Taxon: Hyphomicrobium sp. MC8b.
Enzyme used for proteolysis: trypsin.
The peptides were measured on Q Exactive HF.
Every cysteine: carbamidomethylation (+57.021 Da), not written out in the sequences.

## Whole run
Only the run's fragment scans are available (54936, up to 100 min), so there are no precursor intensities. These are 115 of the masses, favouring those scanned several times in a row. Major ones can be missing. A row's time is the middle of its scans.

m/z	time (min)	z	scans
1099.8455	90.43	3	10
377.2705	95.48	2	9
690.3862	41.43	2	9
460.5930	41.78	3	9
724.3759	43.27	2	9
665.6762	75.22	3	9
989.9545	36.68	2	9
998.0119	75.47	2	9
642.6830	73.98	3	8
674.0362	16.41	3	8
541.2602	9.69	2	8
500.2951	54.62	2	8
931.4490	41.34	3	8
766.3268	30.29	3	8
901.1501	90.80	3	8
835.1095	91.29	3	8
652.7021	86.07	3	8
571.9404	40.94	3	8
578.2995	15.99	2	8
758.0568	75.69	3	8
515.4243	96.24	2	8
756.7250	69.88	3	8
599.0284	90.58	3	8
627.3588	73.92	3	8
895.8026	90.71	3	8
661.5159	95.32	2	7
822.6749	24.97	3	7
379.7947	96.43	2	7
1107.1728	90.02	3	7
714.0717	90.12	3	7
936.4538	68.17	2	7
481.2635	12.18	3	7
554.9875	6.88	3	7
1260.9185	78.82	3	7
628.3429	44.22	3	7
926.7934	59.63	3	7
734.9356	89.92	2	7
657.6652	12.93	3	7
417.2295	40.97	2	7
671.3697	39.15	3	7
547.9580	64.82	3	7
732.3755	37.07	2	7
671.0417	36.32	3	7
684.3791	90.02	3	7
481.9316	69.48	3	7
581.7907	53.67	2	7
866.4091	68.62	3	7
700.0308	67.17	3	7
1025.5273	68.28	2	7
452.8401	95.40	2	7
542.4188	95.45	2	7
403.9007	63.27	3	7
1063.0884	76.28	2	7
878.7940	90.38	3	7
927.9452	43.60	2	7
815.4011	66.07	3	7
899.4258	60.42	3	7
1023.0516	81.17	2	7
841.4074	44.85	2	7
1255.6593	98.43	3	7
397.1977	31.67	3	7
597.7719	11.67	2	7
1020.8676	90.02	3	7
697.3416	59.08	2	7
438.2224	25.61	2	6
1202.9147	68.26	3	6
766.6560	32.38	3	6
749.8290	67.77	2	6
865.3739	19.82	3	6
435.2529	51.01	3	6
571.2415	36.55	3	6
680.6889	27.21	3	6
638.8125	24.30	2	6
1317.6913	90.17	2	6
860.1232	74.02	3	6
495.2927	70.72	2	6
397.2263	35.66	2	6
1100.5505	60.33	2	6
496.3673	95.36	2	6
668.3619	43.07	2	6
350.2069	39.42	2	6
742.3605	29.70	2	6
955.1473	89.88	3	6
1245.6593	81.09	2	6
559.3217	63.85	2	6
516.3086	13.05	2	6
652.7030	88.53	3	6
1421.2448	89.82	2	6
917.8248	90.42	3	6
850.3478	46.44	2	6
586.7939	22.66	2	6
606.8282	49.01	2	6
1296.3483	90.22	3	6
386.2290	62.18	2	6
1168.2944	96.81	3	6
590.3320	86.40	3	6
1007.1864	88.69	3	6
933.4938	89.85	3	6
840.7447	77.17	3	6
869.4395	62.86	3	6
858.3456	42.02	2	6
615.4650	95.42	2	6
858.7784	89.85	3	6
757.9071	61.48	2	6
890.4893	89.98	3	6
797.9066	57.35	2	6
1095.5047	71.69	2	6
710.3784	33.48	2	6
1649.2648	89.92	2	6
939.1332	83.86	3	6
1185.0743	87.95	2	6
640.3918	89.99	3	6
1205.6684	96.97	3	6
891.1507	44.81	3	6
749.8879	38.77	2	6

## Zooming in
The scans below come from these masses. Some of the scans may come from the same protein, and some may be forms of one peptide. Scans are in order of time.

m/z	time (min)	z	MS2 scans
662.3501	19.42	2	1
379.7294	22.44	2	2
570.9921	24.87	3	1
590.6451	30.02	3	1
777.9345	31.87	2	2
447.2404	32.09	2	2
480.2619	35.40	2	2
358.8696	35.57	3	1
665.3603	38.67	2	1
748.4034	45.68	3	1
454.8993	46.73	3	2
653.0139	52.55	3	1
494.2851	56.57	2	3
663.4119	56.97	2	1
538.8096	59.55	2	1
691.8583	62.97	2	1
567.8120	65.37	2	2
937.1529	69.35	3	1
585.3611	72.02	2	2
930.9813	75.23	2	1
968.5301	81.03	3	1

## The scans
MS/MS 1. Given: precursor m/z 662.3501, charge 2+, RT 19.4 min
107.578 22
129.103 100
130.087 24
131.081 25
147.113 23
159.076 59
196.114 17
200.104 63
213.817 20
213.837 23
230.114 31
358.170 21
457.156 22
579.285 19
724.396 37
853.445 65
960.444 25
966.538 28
Candidates:
- SAAQLEGSKGFTK (99%)
From: Phosphoribosylamine--glycine ligase (purD, A0A1I7NLM0, Hyphomicrobium facile)
Marked peaks: 129.103 y1-18 | 130.087 y1-17 | 131.081 a2 | 147.113 y1 | 159.076 b2 | 200.104 AQ internal | 230.114 b3 | 358.170 b4 | 724.396 y7 | 853.445 y8 | 966.538 y9

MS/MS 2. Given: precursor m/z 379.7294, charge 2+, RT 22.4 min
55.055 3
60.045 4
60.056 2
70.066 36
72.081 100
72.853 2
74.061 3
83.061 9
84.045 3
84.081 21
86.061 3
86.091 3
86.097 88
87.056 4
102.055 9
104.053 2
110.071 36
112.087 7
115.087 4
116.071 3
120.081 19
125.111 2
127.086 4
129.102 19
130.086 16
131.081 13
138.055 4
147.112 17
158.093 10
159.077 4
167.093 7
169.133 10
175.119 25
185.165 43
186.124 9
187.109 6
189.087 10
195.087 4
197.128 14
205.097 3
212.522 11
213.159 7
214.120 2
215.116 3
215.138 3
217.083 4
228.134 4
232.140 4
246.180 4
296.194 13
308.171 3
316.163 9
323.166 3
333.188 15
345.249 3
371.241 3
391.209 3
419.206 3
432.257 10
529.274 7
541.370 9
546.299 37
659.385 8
Candidates:
- VLNVTGR (99%)
From: Phosphoribosylamine--glycine ligase (purD, A0A1I7NLM0, Hyphomicrobium facile)
Marked peaks: 72.081 imm V | 74.061 imm T | 86.097 imm L/I | 87.056 imm N | 112.087 imm R-17 | 131.081 TG-28 internal | 158.093 y1-17 | 159.077 TG internal | 175.119 y1 | 185.165 a2 | 186.124 NV-28 internal | 213.159 b2 | 214.120 NV internal | 215.116 y2-17 | 228.134 LN internal | 232.140 y2 | 316.163 y3-17 | 333.188 y3 | 432.257 y4 | 529.274 y5-17 | 546.299 y5 | 659.385 y6

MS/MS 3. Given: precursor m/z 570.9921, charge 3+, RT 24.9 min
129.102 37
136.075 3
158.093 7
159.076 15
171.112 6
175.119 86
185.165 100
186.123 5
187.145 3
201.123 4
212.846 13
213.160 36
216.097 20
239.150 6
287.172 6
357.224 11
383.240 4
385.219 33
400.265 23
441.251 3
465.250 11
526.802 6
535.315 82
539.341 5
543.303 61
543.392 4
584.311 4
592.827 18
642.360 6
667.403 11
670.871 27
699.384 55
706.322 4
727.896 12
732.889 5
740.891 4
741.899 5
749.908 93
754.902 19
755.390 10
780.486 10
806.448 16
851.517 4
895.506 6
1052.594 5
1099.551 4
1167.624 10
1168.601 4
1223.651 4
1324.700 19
Candidates:
- VLTGGVDSNALQRPKR (99%)
From: Transcription termination factor Rho (rho, N0BBI6, Hyphomicrobium denitrificans)
Marked peaks: 158.093 y1-17 | 159.076 TG internal | 175.119 y1 | 185.165 a2 | 213.160 b2 | 216.097 TGG internal | 383.240 y3-17 | 400.265 y3 | 526.802 y9-17^2+ | 535.315 y9^2+ | 539.341 y4-17 | 584.311 y10-17^2+ | 592.827 y10^2+ | 642.360 y11^2+ | 667.403 y5-17 | 670.871 y12^2+ | 699.384 y13^2+ | 749.908 y14^2+ | 780.486 y6-17 | 806.448 y15^2+ | 851.517 y7-17 | 1052.594 y9-17 | 1167.624 y10-17

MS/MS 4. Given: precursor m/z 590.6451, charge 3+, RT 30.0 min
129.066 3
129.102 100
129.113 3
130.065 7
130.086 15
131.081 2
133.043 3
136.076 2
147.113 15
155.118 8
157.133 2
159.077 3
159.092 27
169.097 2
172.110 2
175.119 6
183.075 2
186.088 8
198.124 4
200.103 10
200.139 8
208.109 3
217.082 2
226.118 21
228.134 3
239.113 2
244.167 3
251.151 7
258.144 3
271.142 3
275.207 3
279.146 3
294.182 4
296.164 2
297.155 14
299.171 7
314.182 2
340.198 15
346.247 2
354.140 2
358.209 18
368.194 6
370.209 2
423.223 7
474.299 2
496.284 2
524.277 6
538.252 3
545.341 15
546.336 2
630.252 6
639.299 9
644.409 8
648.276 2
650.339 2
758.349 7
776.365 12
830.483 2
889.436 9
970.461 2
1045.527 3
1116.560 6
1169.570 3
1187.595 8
Candidates:
- GTKAPQAAGVIHTDFEK (99%)
From: Ribosome-binding ATPase YchF (ychF, N0BFL8, Hyphomicrobium denitrificans)
Marked peaks: 129.102 y1-18 | 130.086 y1-17 | 131.081 a2 | 147.113 y1 | 159.077 b2 | 200.103 AAG internal | 228.134 b5^2+ | 258.144 y2-18 | 271.142 QAA internal | 297.155 APQ internal | 299.171 AAGV internal | 340.198 b4-18 | 354.140 HTD internal | 358.209 b4 | 368.194 APQA internal | 423.223 y3 | 538.252 y4 | 639.299 y5 | 758.349 y6-18 | 776.365 y6 | 889.436 y7 | 1045.527 y9 | 1116.560 y10 | 1187.595 y11

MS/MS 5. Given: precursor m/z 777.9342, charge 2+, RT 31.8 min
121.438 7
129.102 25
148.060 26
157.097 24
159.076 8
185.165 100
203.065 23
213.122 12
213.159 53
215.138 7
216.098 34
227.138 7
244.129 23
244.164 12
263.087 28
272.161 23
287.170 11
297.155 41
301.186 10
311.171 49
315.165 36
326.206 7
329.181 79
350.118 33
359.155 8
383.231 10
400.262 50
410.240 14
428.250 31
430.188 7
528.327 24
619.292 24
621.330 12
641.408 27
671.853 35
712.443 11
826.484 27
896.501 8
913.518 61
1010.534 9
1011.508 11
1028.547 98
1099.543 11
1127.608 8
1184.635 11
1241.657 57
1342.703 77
Compared with scan 3, the neutral mass is about 156.10 Da lighter. Recurring here: that scan's b2. Shifted by that mass, divided by the ion's charge: scan 3's y3 to 244.164 (y2 here), y13^2+ to 621.330 (y12^2+ here), y14^2+ to 671.853 (y13^2+ here).
Candidates:
- VLTGGVDSNALQRPK (99%)
From: Transcription termination factor Rho (rho, N0BBI6, Hyphomicrobium denitrificans)
Marked peaks: 129.102 y1-18 | 157.097 GV internal | 159.076 TG internal | 185.165 a2 | 203.065 DS internal | 213.159 b2 | 215.138 LT internal | 216.098 TGG internal | 227.138 y2-17 | 244.164 y2 | 272.161 LTG internal | 315.165 TGGV internal | 329.181 LTGG internal | 359.155 GVDS internal | 400.262 y3 | 410.240 b5-18 | 428.250 b5 | 528.327 y4 | 621.330 y12^2+ | 641.408 y5 | 671.853 y13^2+ | 712.443 y6 | 826.484 y7 | 896.501 y8-17 | 913.518 y8 | 1011.508 y9-17 | 1028.547 y9 | 1127.608 y10 | 1184.635 y11 | 1241.657 y12 | 1342.703 y13

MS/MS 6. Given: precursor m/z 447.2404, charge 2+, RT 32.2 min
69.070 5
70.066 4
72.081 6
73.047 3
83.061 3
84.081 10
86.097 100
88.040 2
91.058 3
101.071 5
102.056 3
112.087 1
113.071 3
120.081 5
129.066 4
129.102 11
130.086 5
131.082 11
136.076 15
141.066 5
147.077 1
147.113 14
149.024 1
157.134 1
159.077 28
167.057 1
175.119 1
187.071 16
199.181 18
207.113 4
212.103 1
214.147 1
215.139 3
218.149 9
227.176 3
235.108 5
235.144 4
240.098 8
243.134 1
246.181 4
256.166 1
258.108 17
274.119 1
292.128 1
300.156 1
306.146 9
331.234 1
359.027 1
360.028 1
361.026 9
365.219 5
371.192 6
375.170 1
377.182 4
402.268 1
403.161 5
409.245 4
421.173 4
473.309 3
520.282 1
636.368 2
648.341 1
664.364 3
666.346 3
Candidates:
- DAAYAAIAK (99%)
From: Phosphoribosylamine--glycine ligase (purD, A0A1I7NLM0, Hyphomicrobium facile)
Marked peaks: 84.081 imm K-17 | 86.097 imm L/I | 88.040 a1 | 129.102 y1-18 | 130.086 y1-17 | 136.076 imm Y | 147.113 y1 | 159.077 a2 | 187.071 b2 | 207.113 AY-28 internal | 218.149 y2 | 235.108 AY internal | 240.098 b3-18 | 256.166 AAI internal | 258.108 b3 | 306.146 AAY internal | 331.234 y3 | 377.182 AAYA internal | 402.268 y4 | 403.161 b4-18 | 421.173 b4 | 473.309 y5 | 636.368 y6

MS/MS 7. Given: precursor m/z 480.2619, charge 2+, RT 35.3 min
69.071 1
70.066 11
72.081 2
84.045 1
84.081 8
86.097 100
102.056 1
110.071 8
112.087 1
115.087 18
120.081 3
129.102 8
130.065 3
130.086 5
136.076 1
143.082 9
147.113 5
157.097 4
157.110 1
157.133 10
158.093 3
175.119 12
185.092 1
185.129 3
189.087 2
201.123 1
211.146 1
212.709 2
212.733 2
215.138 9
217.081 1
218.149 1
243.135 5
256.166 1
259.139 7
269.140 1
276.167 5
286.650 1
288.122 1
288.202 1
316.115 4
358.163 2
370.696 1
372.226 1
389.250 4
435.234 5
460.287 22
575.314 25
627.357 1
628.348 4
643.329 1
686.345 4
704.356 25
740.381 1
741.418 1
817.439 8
Candidates:
- AALELSEAR (55%)
From: DUF2130 domain-containing protein (SAMN04488557_1251, A0A1I7N4B0, Hyphomicrobium facile), if the peptide is right
Marked peaks: 84.045 imm E-18 | 86.097 imm L/I | 102.056 imm E | 112.087 imm R-17 | 115.087 a2 | 143.082 b2 | 157.110 y1-18 | 157.133 AL-28 internal | 158.093 y1-17 | 175.119 y1 | 185.129 AL internal | 189.087 SE-28 internal | 201.123 LS internal | 215.138 LE-28 internal | 217.081 SE internal | 243.135 LE internal | 256.166 b3 | 575.314 y5 | 686.345 y6-18 | 704.356 y6 | 817.439 y7

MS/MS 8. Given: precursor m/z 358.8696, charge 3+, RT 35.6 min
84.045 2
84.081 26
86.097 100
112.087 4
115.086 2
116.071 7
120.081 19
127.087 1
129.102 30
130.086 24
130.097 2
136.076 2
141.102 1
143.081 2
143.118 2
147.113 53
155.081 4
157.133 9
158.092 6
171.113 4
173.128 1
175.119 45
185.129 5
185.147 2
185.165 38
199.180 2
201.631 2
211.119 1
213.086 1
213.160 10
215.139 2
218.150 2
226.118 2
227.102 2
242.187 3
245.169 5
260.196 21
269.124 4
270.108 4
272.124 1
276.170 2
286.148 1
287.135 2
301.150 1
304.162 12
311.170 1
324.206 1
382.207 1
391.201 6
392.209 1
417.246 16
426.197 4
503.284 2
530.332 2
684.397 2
Candidates:
- FKDPGLLER (99%)
From: Ribonuclease 3 (rnc, N0BEH9, Hyphomicrobium denitrificans)
Marked peaks: 84.045 imm E-18 | 84.081 imm K-17 | 86.097 imm L/I | 112.087 imm R-17 | 120.081 imm F | 127.087 PG-28 internal | 143.118 GL-28 internal | 155.081 PG internal | 158.092 y1-17 | 171.113 GL internal | 175.119 y1 | 213.086 DP internal | 270.108 DPG internal | 276.170 b2 | 286.148 y2-18 | 287.135 y2-17 | 304.162 y2 | 391.201 b3 | 417.246 y3 | 530.332 y4 | 684.397 y6

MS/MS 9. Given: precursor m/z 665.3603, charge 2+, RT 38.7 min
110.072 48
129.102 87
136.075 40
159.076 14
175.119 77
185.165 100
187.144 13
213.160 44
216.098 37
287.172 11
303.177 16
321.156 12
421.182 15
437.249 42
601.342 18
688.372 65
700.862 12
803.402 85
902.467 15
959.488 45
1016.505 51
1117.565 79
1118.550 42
Relative to scan 5, the neutral mass is about 225.15 Da lighter. Recurring here: that scan's b2. Moved by the same mass: scan 5's y3 to 175.119 (y1 here), y4 to 303.177 (y2 here), y7 to 601.342 (y5 here), y8 to 688.372 (y6 here), y9 to 803.402 (y7 here).
Candidates:
- VLTGGVDSNALQR (99%)
From: Transcription termination factor Rho (rho, N0BBI6, Hyphomicrobium denitrificans)
Marked peaks: 159.076 TG internal | 175.119 y1 | 185.165 a2 | 213.160 b2 | 216.098 TGG internal | 303.177 y2 | 601.342 y5 | 688.372 y6 | 803.402 y7 | 902.467 y8 | 959.488 y9 | 1016.505 y10 | 1117.565 y11

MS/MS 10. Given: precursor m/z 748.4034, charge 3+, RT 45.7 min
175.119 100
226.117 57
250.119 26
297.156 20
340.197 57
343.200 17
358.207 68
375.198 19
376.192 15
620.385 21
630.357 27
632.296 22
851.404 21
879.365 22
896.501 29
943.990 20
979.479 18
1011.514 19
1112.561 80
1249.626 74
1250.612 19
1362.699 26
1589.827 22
Against scan 4, the neutral mass is about 473.27 Da heavier. Shared peaks include scan 4's b4. Moved by the same mass: that scan's y1 to 620.385 (y5 here), y3 to 896.501 (y7 here), y4 to 1011.514 (y8 here), y5 to 1112.561 (y9 here), y6 to 1249.626 (y10 here).
Candidates:
- GTKAPQAAGVIHTDFEKGFIR (90%)
From: Ribosome-binding ATPase YchF (ychF, N0BFL8, Hyphomicrobium denitrificans)
Marked peaks: 175.119 y1 | 226.117 PQ internal | 297.156 APQ internal | 340.197 b4-18 | 358.207 b4 | 620.385 y5 | 896.501 y7 | 1011.514 y8 | 1112.561 y9 | 1249.626 y10 | 1362.699 y11 | 1589.827 y14

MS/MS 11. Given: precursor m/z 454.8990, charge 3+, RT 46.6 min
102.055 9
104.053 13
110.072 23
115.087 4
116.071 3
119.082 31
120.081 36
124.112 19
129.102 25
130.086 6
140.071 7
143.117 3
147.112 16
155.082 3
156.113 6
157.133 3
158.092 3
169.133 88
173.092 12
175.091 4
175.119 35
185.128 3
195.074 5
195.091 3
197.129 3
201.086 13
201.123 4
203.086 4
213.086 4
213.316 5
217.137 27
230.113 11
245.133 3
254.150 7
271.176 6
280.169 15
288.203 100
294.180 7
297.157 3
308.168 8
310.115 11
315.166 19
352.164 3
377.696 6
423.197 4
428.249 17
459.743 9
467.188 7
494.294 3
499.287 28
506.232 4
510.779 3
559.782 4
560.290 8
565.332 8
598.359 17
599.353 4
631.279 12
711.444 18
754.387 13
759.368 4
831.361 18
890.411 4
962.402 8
Candidates: unidentified

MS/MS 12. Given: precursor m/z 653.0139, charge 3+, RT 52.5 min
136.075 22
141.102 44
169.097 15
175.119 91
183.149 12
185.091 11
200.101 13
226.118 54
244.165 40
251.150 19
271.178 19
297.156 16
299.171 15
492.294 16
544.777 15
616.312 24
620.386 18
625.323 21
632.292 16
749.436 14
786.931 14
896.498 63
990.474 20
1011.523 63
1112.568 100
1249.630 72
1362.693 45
Relative to scan 10, this peptide measures about 286.17 Da lighter. Shared peaks include that scan's y1, y5, y7, y8, y9, y10 and y11.
Candidates:
- APQAAGVIHTDFEKGFIR (99%)
From: Ribosome-binding ATPase YchF (ychF, N0BFL8, Hyphomicrobium denitrificans)
Marked peaks: 141.102 a2 | 169.097 b2 | 175.119 y1 | 200.101 QA internal | 226.118 PQ internal | 251.150 IH internal | 271.178 y2-17 | 297.156 b3 | 299.171 AAGV internal | 492.294 y4 | 616.312 y10-18^2+ | 620.386 y5 | 625.323 y10^2+ | 749.436 y6 | 896.498 y7 | 1011.523 y8 | 1112.568 y9 | 1249.630 y10 | 1362.693 y11

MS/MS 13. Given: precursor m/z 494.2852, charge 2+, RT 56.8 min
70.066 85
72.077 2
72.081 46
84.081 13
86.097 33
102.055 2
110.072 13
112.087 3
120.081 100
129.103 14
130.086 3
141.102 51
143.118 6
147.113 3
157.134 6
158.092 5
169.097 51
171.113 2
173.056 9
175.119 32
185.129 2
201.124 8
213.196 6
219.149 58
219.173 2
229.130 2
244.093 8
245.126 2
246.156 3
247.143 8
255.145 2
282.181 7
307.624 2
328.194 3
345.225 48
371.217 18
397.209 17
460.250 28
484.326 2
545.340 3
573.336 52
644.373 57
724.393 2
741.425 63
Candidates:
- VFPAIDVAR (99%)
From: Transcription termination factor Rho (rho, N0BBI6, Hyphomicrobium denitrificans)
Marked peaks: 70.066 imm P | 72.081 imm V | 86.097 imm L/I | 112.087 imm R-17 | 120.081 imm F | 141.102 PA-28 internal | 143.118 VA-28 internal | 157.134 AI-28 internal | 158.092 y1-17 | 169.097 PA internal | 171.113 VA internal | 175.119 y1 | 185.129 AI internal | 219.149 a2 | 229.130 b2-18 | 246.156 y2 | 247.143 b2 | 282.181 PAI internal | 328.194 y3-17 | 345.225 y3 | 371.217 y7^2+ | 397.209 PAID internal | 460.250 y4 | 573.336 y5 | 644.373 y6 | 741.425 y7

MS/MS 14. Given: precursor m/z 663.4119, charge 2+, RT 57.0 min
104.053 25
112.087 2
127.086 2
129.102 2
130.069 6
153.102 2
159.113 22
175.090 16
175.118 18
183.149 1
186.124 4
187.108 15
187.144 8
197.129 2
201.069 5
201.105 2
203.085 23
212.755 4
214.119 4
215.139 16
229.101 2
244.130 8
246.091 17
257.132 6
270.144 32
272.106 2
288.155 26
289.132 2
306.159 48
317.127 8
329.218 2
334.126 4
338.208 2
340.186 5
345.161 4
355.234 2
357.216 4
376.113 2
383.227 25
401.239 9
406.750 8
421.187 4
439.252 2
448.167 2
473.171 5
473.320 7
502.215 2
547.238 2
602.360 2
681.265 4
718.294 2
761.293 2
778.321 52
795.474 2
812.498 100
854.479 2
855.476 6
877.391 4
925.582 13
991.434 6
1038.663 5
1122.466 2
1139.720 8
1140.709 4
Candidates:
- SVTLIPLEVAKR (99%)
From: Uncharacterized protein (SAMN04488557_2531, A0A1I7NKQ6, Hyphomicrobium facile)
Marked peaks: 112.087 imm R-17 | 159.113 a2 | 175.118 y1 | 187.108 b2 | 187.144 TL-28 internal | 197.129 TL-18 internal | 215.139 TL internal | 270.144 b3-18 | 288.155 b3 | 340.186 PLE internal | 383.227 b4-18 | 401.239 b4 | 406.750 y7^2+ | 439.252 PLEV internal | 473.320 y4 | 602.360 y5 | 795.474 y7-17 | 812.498 y7 | 925.582 y8 | 1038.663 y9 | 1139.720 y10
Likely also present: MAMNVPMEDMR [z=2] - 203.085 b2 | 306.159 y2 | 334.126 b3 | 421.187 y3 | 448.167 b4 | 547.238 b5 | 681.265 y5 | 778.321 y6 | 877.391 y7 | 991.434 y8 | 1122.466 y9

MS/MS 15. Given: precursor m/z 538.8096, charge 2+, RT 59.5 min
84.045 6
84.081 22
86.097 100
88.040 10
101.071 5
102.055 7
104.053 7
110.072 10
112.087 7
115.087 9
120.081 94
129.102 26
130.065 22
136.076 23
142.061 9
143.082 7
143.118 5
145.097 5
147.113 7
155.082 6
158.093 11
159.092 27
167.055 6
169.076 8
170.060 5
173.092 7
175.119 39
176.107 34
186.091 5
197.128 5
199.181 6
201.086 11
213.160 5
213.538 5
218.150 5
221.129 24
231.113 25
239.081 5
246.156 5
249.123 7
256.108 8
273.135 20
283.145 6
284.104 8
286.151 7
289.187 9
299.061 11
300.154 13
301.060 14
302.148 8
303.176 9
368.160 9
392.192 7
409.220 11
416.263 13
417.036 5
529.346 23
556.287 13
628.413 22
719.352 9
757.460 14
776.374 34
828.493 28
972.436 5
Candidates:
- FTAEVIIAGR (99%)
From: Ribonuclease 3 (rnc, N0BEH9, Hyphomicrobium denitrificans)
Marked peaks: 84.045 imm E-18 | 86.097 imm L/I | 102.055 imm E | 112.087 imm R-17 | 120.081 imm F | 145.097 TA-28 internal | 155.082 TA-18 internal | 158.093 y1-17 | 173.092 TA internal | 175.119 y1 | 201.086 AE internal | 213.160 VI internal | 221.129 a2 | 231.113 b2-18 | 249.123 b2 | 286.151 y3-17 | 300.154 AEV internal | 302.148 b3-18 | 303.176 y3 | 416.263 y4 | 529.346 y5 | 628.413 y6 | 757.460 y7 | 828.493 y8

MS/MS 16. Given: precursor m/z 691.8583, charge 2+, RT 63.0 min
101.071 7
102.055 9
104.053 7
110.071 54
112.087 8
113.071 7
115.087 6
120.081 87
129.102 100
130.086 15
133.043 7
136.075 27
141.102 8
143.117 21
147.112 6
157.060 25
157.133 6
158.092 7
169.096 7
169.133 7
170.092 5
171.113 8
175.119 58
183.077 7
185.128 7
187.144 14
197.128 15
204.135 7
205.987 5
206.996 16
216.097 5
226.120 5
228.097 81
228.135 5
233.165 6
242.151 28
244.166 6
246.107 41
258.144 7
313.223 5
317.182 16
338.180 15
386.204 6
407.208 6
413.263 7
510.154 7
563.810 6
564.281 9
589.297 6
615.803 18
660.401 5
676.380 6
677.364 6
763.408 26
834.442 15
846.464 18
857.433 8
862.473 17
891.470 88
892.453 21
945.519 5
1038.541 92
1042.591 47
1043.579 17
Candidates:
- SSAVFGASGLVMTR (99%)
From: 23S rRNA (Guanosine2251-2'-O)-methyltransferase (SAMN04488557_3805, A0A1I7NVV4, Hyphomicrobium facile)
Marked peaks: 104.053 imm M | 112.087 imm R-17 | 120.081 imm F | 143.117 AV-28 internal | 157.060 b2-18 | 158.092 y1-17 | 171.113 AV internal | 175.119 y1 | 216.097 GAS internal | 228.097 b3-18 | 246.107 b3 | 258.144 SAV internal | 407.208 y3 | 676.380 y6 | 763.408 y7 | 834.442 y8 | 891.470 y9 | 1038.541 y10

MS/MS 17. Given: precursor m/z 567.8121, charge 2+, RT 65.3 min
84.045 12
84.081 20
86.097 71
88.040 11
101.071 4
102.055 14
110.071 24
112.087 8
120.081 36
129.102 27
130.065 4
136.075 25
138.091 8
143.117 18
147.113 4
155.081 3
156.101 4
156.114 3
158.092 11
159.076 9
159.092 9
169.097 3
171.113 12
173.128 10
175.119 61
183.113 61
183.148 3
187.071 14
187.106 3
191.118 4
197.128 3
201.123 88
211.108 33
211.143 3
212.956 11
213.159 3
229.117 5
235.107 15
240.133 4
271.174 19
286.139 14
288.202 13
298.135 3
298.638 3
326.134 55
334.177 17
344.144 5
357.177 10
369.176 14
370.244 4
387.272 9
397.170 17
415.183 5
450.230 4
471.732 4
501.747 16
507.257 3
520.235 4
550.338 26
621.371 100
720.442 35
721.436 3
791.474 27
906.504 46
Candidates:
- EVDAVAYVLR (99%)
From: Ribosome-binding ATPase YchF (ychF, N0BFL8, Hyphomicrobium denitrificans)
Marked peaks: 84.045 imm E-18 | 86.097 imm L/I | 88.040 imm D | 102.055 a1 | 112.087 imm R-17 | 136.075 imm Y | 143.117 AV-28 internal | 158.092 y1-17 | 159.076 DA-28 internal | 171.113 AV internal | 175.119 y1 | 187.071 DA internal | 201.123 a2 | 211.108 b2-18 | 213.159 VL internal | 229.117 b2 | 235.107 AY internal | 271.174 y2-17 | 286.139 VDA internal | 288.202 y2 | 326.134 b3-18 | 334.177 VAY internal | 344.144 b3 | 357.177 DAVA internal | 370.244 y3-17 | 387.272 y3 | 397.170 b4-18 | 415.183 b4 | 550.338 y4 | 621.371 y5 | 720.442 y6 | 791.474 y7 | 906.504 y8

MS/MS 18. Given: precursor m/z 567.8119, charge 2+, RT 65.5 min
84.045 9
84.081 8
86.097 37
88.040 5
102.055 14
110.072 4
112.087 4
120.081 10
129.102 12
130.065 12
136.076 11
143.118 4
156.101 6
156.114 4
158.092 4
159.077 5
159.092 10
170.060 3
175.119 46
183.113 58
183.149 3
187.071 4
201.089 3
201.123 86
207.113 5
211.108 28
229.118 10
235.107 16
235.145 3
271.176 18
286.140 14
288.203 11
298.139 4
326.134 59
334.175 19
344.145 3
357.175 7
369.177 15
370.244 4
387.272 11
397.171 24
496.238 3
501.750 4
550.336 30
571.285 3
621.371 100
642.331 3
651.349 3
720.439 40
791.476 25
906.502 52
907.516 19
Same precursor as scan 17 and at about the same time. Shared peaks include that scan's y1, y2, y3, y4, y5, y6, y7 and y8.
Candidates:
- EVDAVAYVLR (99%)
From: Ribosome-binding ATPase YchF (ychF, N0BFL8, Hyphomicrobium denitrificans)
Marked peaks: 84.045 imm E-18 | 86.097 imm L/I | 88.040 imm D | 102.055 a1 | 112.087 imm R-17 | 136.076 imm Y | 158.092 y1-17 | 159.077 DA-28 internal | 175.119 y1 | 187.071 DA internal | 201.123 a2 | 207.113 AY-28 internal | 211.108 b2-18 | 229.118 b2 | 235.107 AY internal | 271.176 y2-17 | 286.140 VDA internal | 288.203 y2 | 326.134 b3-18 | 334.175 VAY internal | 344.145 b3 | 357.175 DAVA internal | 370.244 y3-17 | 387.272 y3 | 397.171 b4-18 | 496.238 b5-18 | 550.336 y4 | 621.371 y5 | 720.439 y6 | 791.476 y7 | 906.502 y8

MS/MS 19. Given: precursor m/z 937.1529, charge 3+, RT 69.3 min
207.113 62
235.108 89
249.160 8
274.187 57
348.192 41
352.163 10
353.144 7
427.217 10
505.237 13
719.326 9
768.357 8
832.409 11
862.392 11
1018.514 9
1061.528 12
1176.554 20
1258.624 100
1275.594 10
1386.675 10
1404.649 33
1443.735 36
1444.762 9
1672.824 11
Candidates: unknown

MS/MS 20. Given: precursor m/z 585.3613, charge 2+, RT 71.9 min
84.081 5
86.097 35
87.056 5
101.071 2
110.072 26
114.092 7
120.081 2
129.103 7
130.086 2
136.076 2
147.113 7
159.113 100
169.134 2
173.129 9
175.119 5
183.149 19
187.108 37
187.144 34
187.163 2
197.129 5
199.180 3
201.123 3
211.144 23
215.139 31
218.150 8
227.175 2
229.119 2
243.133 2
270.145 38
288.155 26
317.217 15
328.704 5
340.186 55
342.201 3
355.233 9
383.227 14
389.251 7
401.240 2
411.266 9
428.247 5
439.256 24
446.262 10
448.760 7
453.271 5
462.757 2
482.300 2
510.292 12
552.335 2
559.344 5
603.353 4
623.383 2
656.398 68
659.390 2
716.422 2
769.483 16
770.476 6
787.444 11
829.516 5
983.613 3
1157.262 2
Against scan 14, this peptide measures about 156.10 Da lighter. Recurring here: scan 14's b2, b3 and b4. Moved by the same mass, divided by the ion's charge: that scan's y4 to 317.217 (y3 here), y5 to 446.262 (y4 here), y7 to 656.398 (y6 here), y7^2+ to 328.704 (y6^2+ here), y8 to 769.483 (y7 here).
Candidates:
- SVTLIPLEVAK (99%)
From: Uncharacterized protein (SAMN04488557_2531, A0A1I7NKQ6, Hyphomicrobium facile)
Marked peaks: 84.081 imm K-17 | 86.097 imm L/I | 129.103 y1-18 | 130.086 y1-17 | 147.113 y1 | 159.113 a2 | 183.149 IP-28 internal | 187.108 b2 | 187.144 TL-28 internal | 197.129 TL-18 internal | 199.180 LI-28 internal | 201.123 y2-17 | 211.144 IP internal | 215.139 TL internal | 218.150 y2 | 227.175 LI internal | 229.119 EV internal | 243.133 LE internal | 270.145 b3-18 | 288.155 b3 | 317.217 y3 | 328.704 y6^2+ | 340.186 PLE internal | 342.201 LEV internal | 383.227 b4-18 | 401.240 b4 | 428.247 y4-18 | 439.256 PLEV internal | 446.262 y4 | 453.271 IPLE internal | 510.292 PLEVA internal | 559.344 y5 | 656.398 y6 | 769.483 y7 | 983.613 y9

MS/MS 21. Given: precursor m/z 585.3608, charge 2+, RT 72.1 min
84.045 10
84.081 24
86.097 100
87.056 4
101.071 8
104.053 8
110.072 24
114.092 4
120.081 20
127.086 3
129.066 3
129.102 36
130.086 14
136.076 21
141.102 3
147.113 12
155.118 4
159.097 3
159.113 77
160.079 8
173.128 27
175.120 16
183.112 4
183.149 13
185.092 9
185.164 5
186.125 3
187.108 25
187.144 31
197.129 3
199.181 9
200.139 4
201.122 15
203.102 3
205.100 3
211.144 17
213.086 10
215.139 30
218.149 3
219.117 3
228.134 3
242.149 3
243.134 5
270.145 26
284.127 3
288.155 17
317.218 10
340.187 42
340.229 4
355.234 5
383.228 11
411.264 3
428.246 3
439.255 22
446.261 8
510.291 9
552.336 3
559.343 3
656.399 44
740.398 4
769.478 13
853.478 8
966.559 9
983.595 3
Same precursor as scan 20 and at about the same time. Shared peaks include scan 20's b3, y1, y2, y3, y4, y5, y6 and y7.
Candidates:
- SVTLIPLEVAK (99%)
From: Uncharacterized protein (SAMN04488557_2531, A0A1I7NKQ6, Hyphomicrobium facile)
Marked peaks: 84.045 imm E-18 | 84.081 imm K-17 | 86.097 imm L/I | 129.102 y1-18 | 130.086 y1-17 | 147.113 y1 | 159.113 a2 | 183.149 IP-28 internal | 187.108 b2 | 187.144 TL-28 internal | 197.129 TL-18 internal | 200.139 y2-18 | 201.122 y2-17 | 211.144 IP internal | 215.139 TL internal | 218.149 y2 | 243.134 LE internal | 270.145 b3-18 | 288.155 b3 | 317.218 y3 | 340.187 PLE internal | 383.228 b4-18 | 428.246 y4-18 | 439.255 PLEV internal | 446.261 y4 | 510.291 PLEVA internal | 559.343 y5 | 656.399 y6 | 769.478 y7

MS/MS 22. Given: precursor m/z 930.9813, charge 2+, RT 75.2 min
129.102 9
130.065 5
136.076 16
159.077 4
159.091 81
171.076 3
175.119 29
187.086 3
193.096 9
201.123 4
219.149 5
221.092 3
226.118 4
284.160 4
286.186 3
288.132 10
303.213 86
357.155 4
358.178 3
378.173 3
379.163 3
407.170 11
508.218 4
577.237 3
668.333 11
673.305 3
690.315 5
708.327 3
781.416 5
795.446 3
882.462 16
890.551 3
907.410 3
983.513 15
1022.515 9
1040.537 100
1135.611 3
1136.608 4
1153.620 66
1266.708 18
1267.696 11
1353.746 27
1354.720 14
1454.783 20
Candidates:
- GYWTSLVGTTITYDKR (99%)
Marked peaks: 136.076 imm Y | 159.077 GT internal | 159.091 imm W | 175.119 y1 | 193.096 a2 | 201.123 SL internal | 221.092 b2 | 286.186 y2-17 | 288.132 WT internal | 303.213 y2 | 407.170 b3 | 508.218 b4 | 577.237 b5-18 | 690.315 b6-18 | 708.327 b6 | 1135.611 y10-18 | 1136.608 y10-18 isotope | 1153.620 y10 | 1266.708 y11 | 1353.746 y12 | 1454.783 y13

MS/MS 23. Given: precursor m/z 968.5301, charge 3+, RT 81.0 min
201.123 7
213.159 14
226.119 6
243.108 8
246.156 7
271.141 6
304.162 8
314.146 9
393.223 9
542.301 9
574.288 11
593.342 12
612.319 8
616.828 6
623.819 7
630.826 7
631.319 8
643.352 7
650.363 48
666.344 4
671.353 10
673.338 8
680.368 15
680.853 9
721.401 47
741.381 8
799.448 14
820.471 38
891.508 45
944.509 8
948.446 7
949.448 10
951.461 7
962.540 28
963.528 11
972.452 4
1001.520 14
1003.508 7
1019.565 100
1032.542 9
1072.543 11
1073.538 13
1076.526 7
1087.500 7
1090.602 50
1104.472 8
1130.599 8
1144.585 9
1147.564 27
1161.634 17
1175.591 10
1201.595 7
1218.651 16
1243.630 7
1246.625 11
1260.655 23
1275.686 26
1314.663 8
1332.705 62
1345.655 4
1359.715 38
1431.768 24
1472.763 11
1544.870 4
Candidates:
- AKAARPMT(+27.99)YDILIVGGGSAGISTAASLRK (30%)
From: Sulfide:quinone oxidoreductase (SAMN04488557_0365, A0A1I7MV17, Hyphomicrobium facile), if the peptide is right
Marked peaks: 271.141 VGGG internal | 623.819 b11^2+ | 671.353 b12-18^2+ | 680.368 b12^2+ | 820.471 y18-18^2+ | 962.540 p-18^3+ | 1246.625 b11 | 1275.686 y14 | 1332.705 y15 | 1359.715 b12 | 1431.768 y16 | 1544.870 y17

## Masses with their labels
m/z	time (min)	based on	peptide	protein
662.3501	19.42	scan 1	SAAQLEGSKGFTK	purD
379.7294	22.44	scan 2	VLNVTGR	purD
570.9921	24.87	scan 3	VLTGGVDSNALQRPKR	rho
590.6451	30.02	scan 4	GTKAPQAAGVIHTDFEK	ychF
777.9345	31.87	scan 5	VLTGGVDSNALQRPK	rho
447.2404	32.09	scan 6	DAAYAAIAK	purD
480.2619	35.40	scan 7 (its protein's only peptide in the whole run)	AALELSEAR (uncertain)	DUF2130 domain-containing protein (A0A1I7N4B0), if the peptide is right (rests on one peptide)
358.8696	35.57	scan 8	FKDPGLLER	rnc
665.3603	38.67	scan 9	VLTGGVDSNALQR	rho
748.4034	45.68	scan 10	GTKAPQAAGVIHTDFEKGFIR	ychF
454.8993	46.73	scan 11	no label	-
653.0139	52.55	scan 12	APQAAGVIHTDFEKGFIR	ychF
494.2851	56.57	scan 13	VFPAIDVAR	rho
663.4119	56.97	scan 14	SVTLIPLEVAKR	Uncharacterized protein (A0A1I7NKQ6)
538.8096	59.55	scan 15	FTAEVIIAGR	rnc
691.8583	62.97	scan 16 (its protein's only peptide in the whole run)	SSAVFGASGLVMTR	23S rRNA (Guanosine2251-2'-O)-methyltransferase (A0A1I7NVV4) (rests on one peptide)
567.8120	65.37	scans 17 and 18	EVDAVAYVLR	ychF
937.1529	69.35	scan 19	no label	-
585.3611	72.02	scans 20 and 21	SVTLIPLEVAK	Uncharacterized protein (A0A1I7NKQ6)
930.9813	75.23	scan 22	GYWTSLVGTTITYDKR	-
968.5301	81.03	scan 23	AKAARPMT(+27.99)YDILIVGGGSAGISTAASLRK (only a guess)	Sulfide:quinone oxidoreductase (A0A1I7MV17), if the peptide is right

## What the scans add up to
- Scans 1, 2 and 6: 3 peptides of Phosphoribosylamine--glycine ligase (purD, A0A1I7NLM0, Hyphomicrobium facile). These scans cover residues 95-107, 380-386 and 395-403 of its 425 residues.
- Scans 3, 5, 9 and 13: 4 peptides of Transcription termination factor Rho (rho, N0BBI6, Hyphomicrobium denitrificans). These scans cover residues 284-299 and 354-362 of its 418 residues.
- Scans 4, 10, 12, 17 and 18: 4 peptides of Ribosome-binding ATPase YchF (ychF, N0BFL8, Hyphomicrobium denitrificans). These scans cover residues 97-106 and 300-320 of its 365 residues.
- Scans 8 and 15: 2 peptides of Ribonuclease 3 (rnc, N0BEH9, Hyphomicrobium denitrificans). These scans cover residues 18-26 and 192-201 of its 235 residues.
- Scans 14, 20 and 21: 2 peptides of Uncharacterized protein (SAMN04488557_2531, A0A1I7NKQ6, Hyphomicrobium facile). These scans cover residues 48-59 of its 154 residues.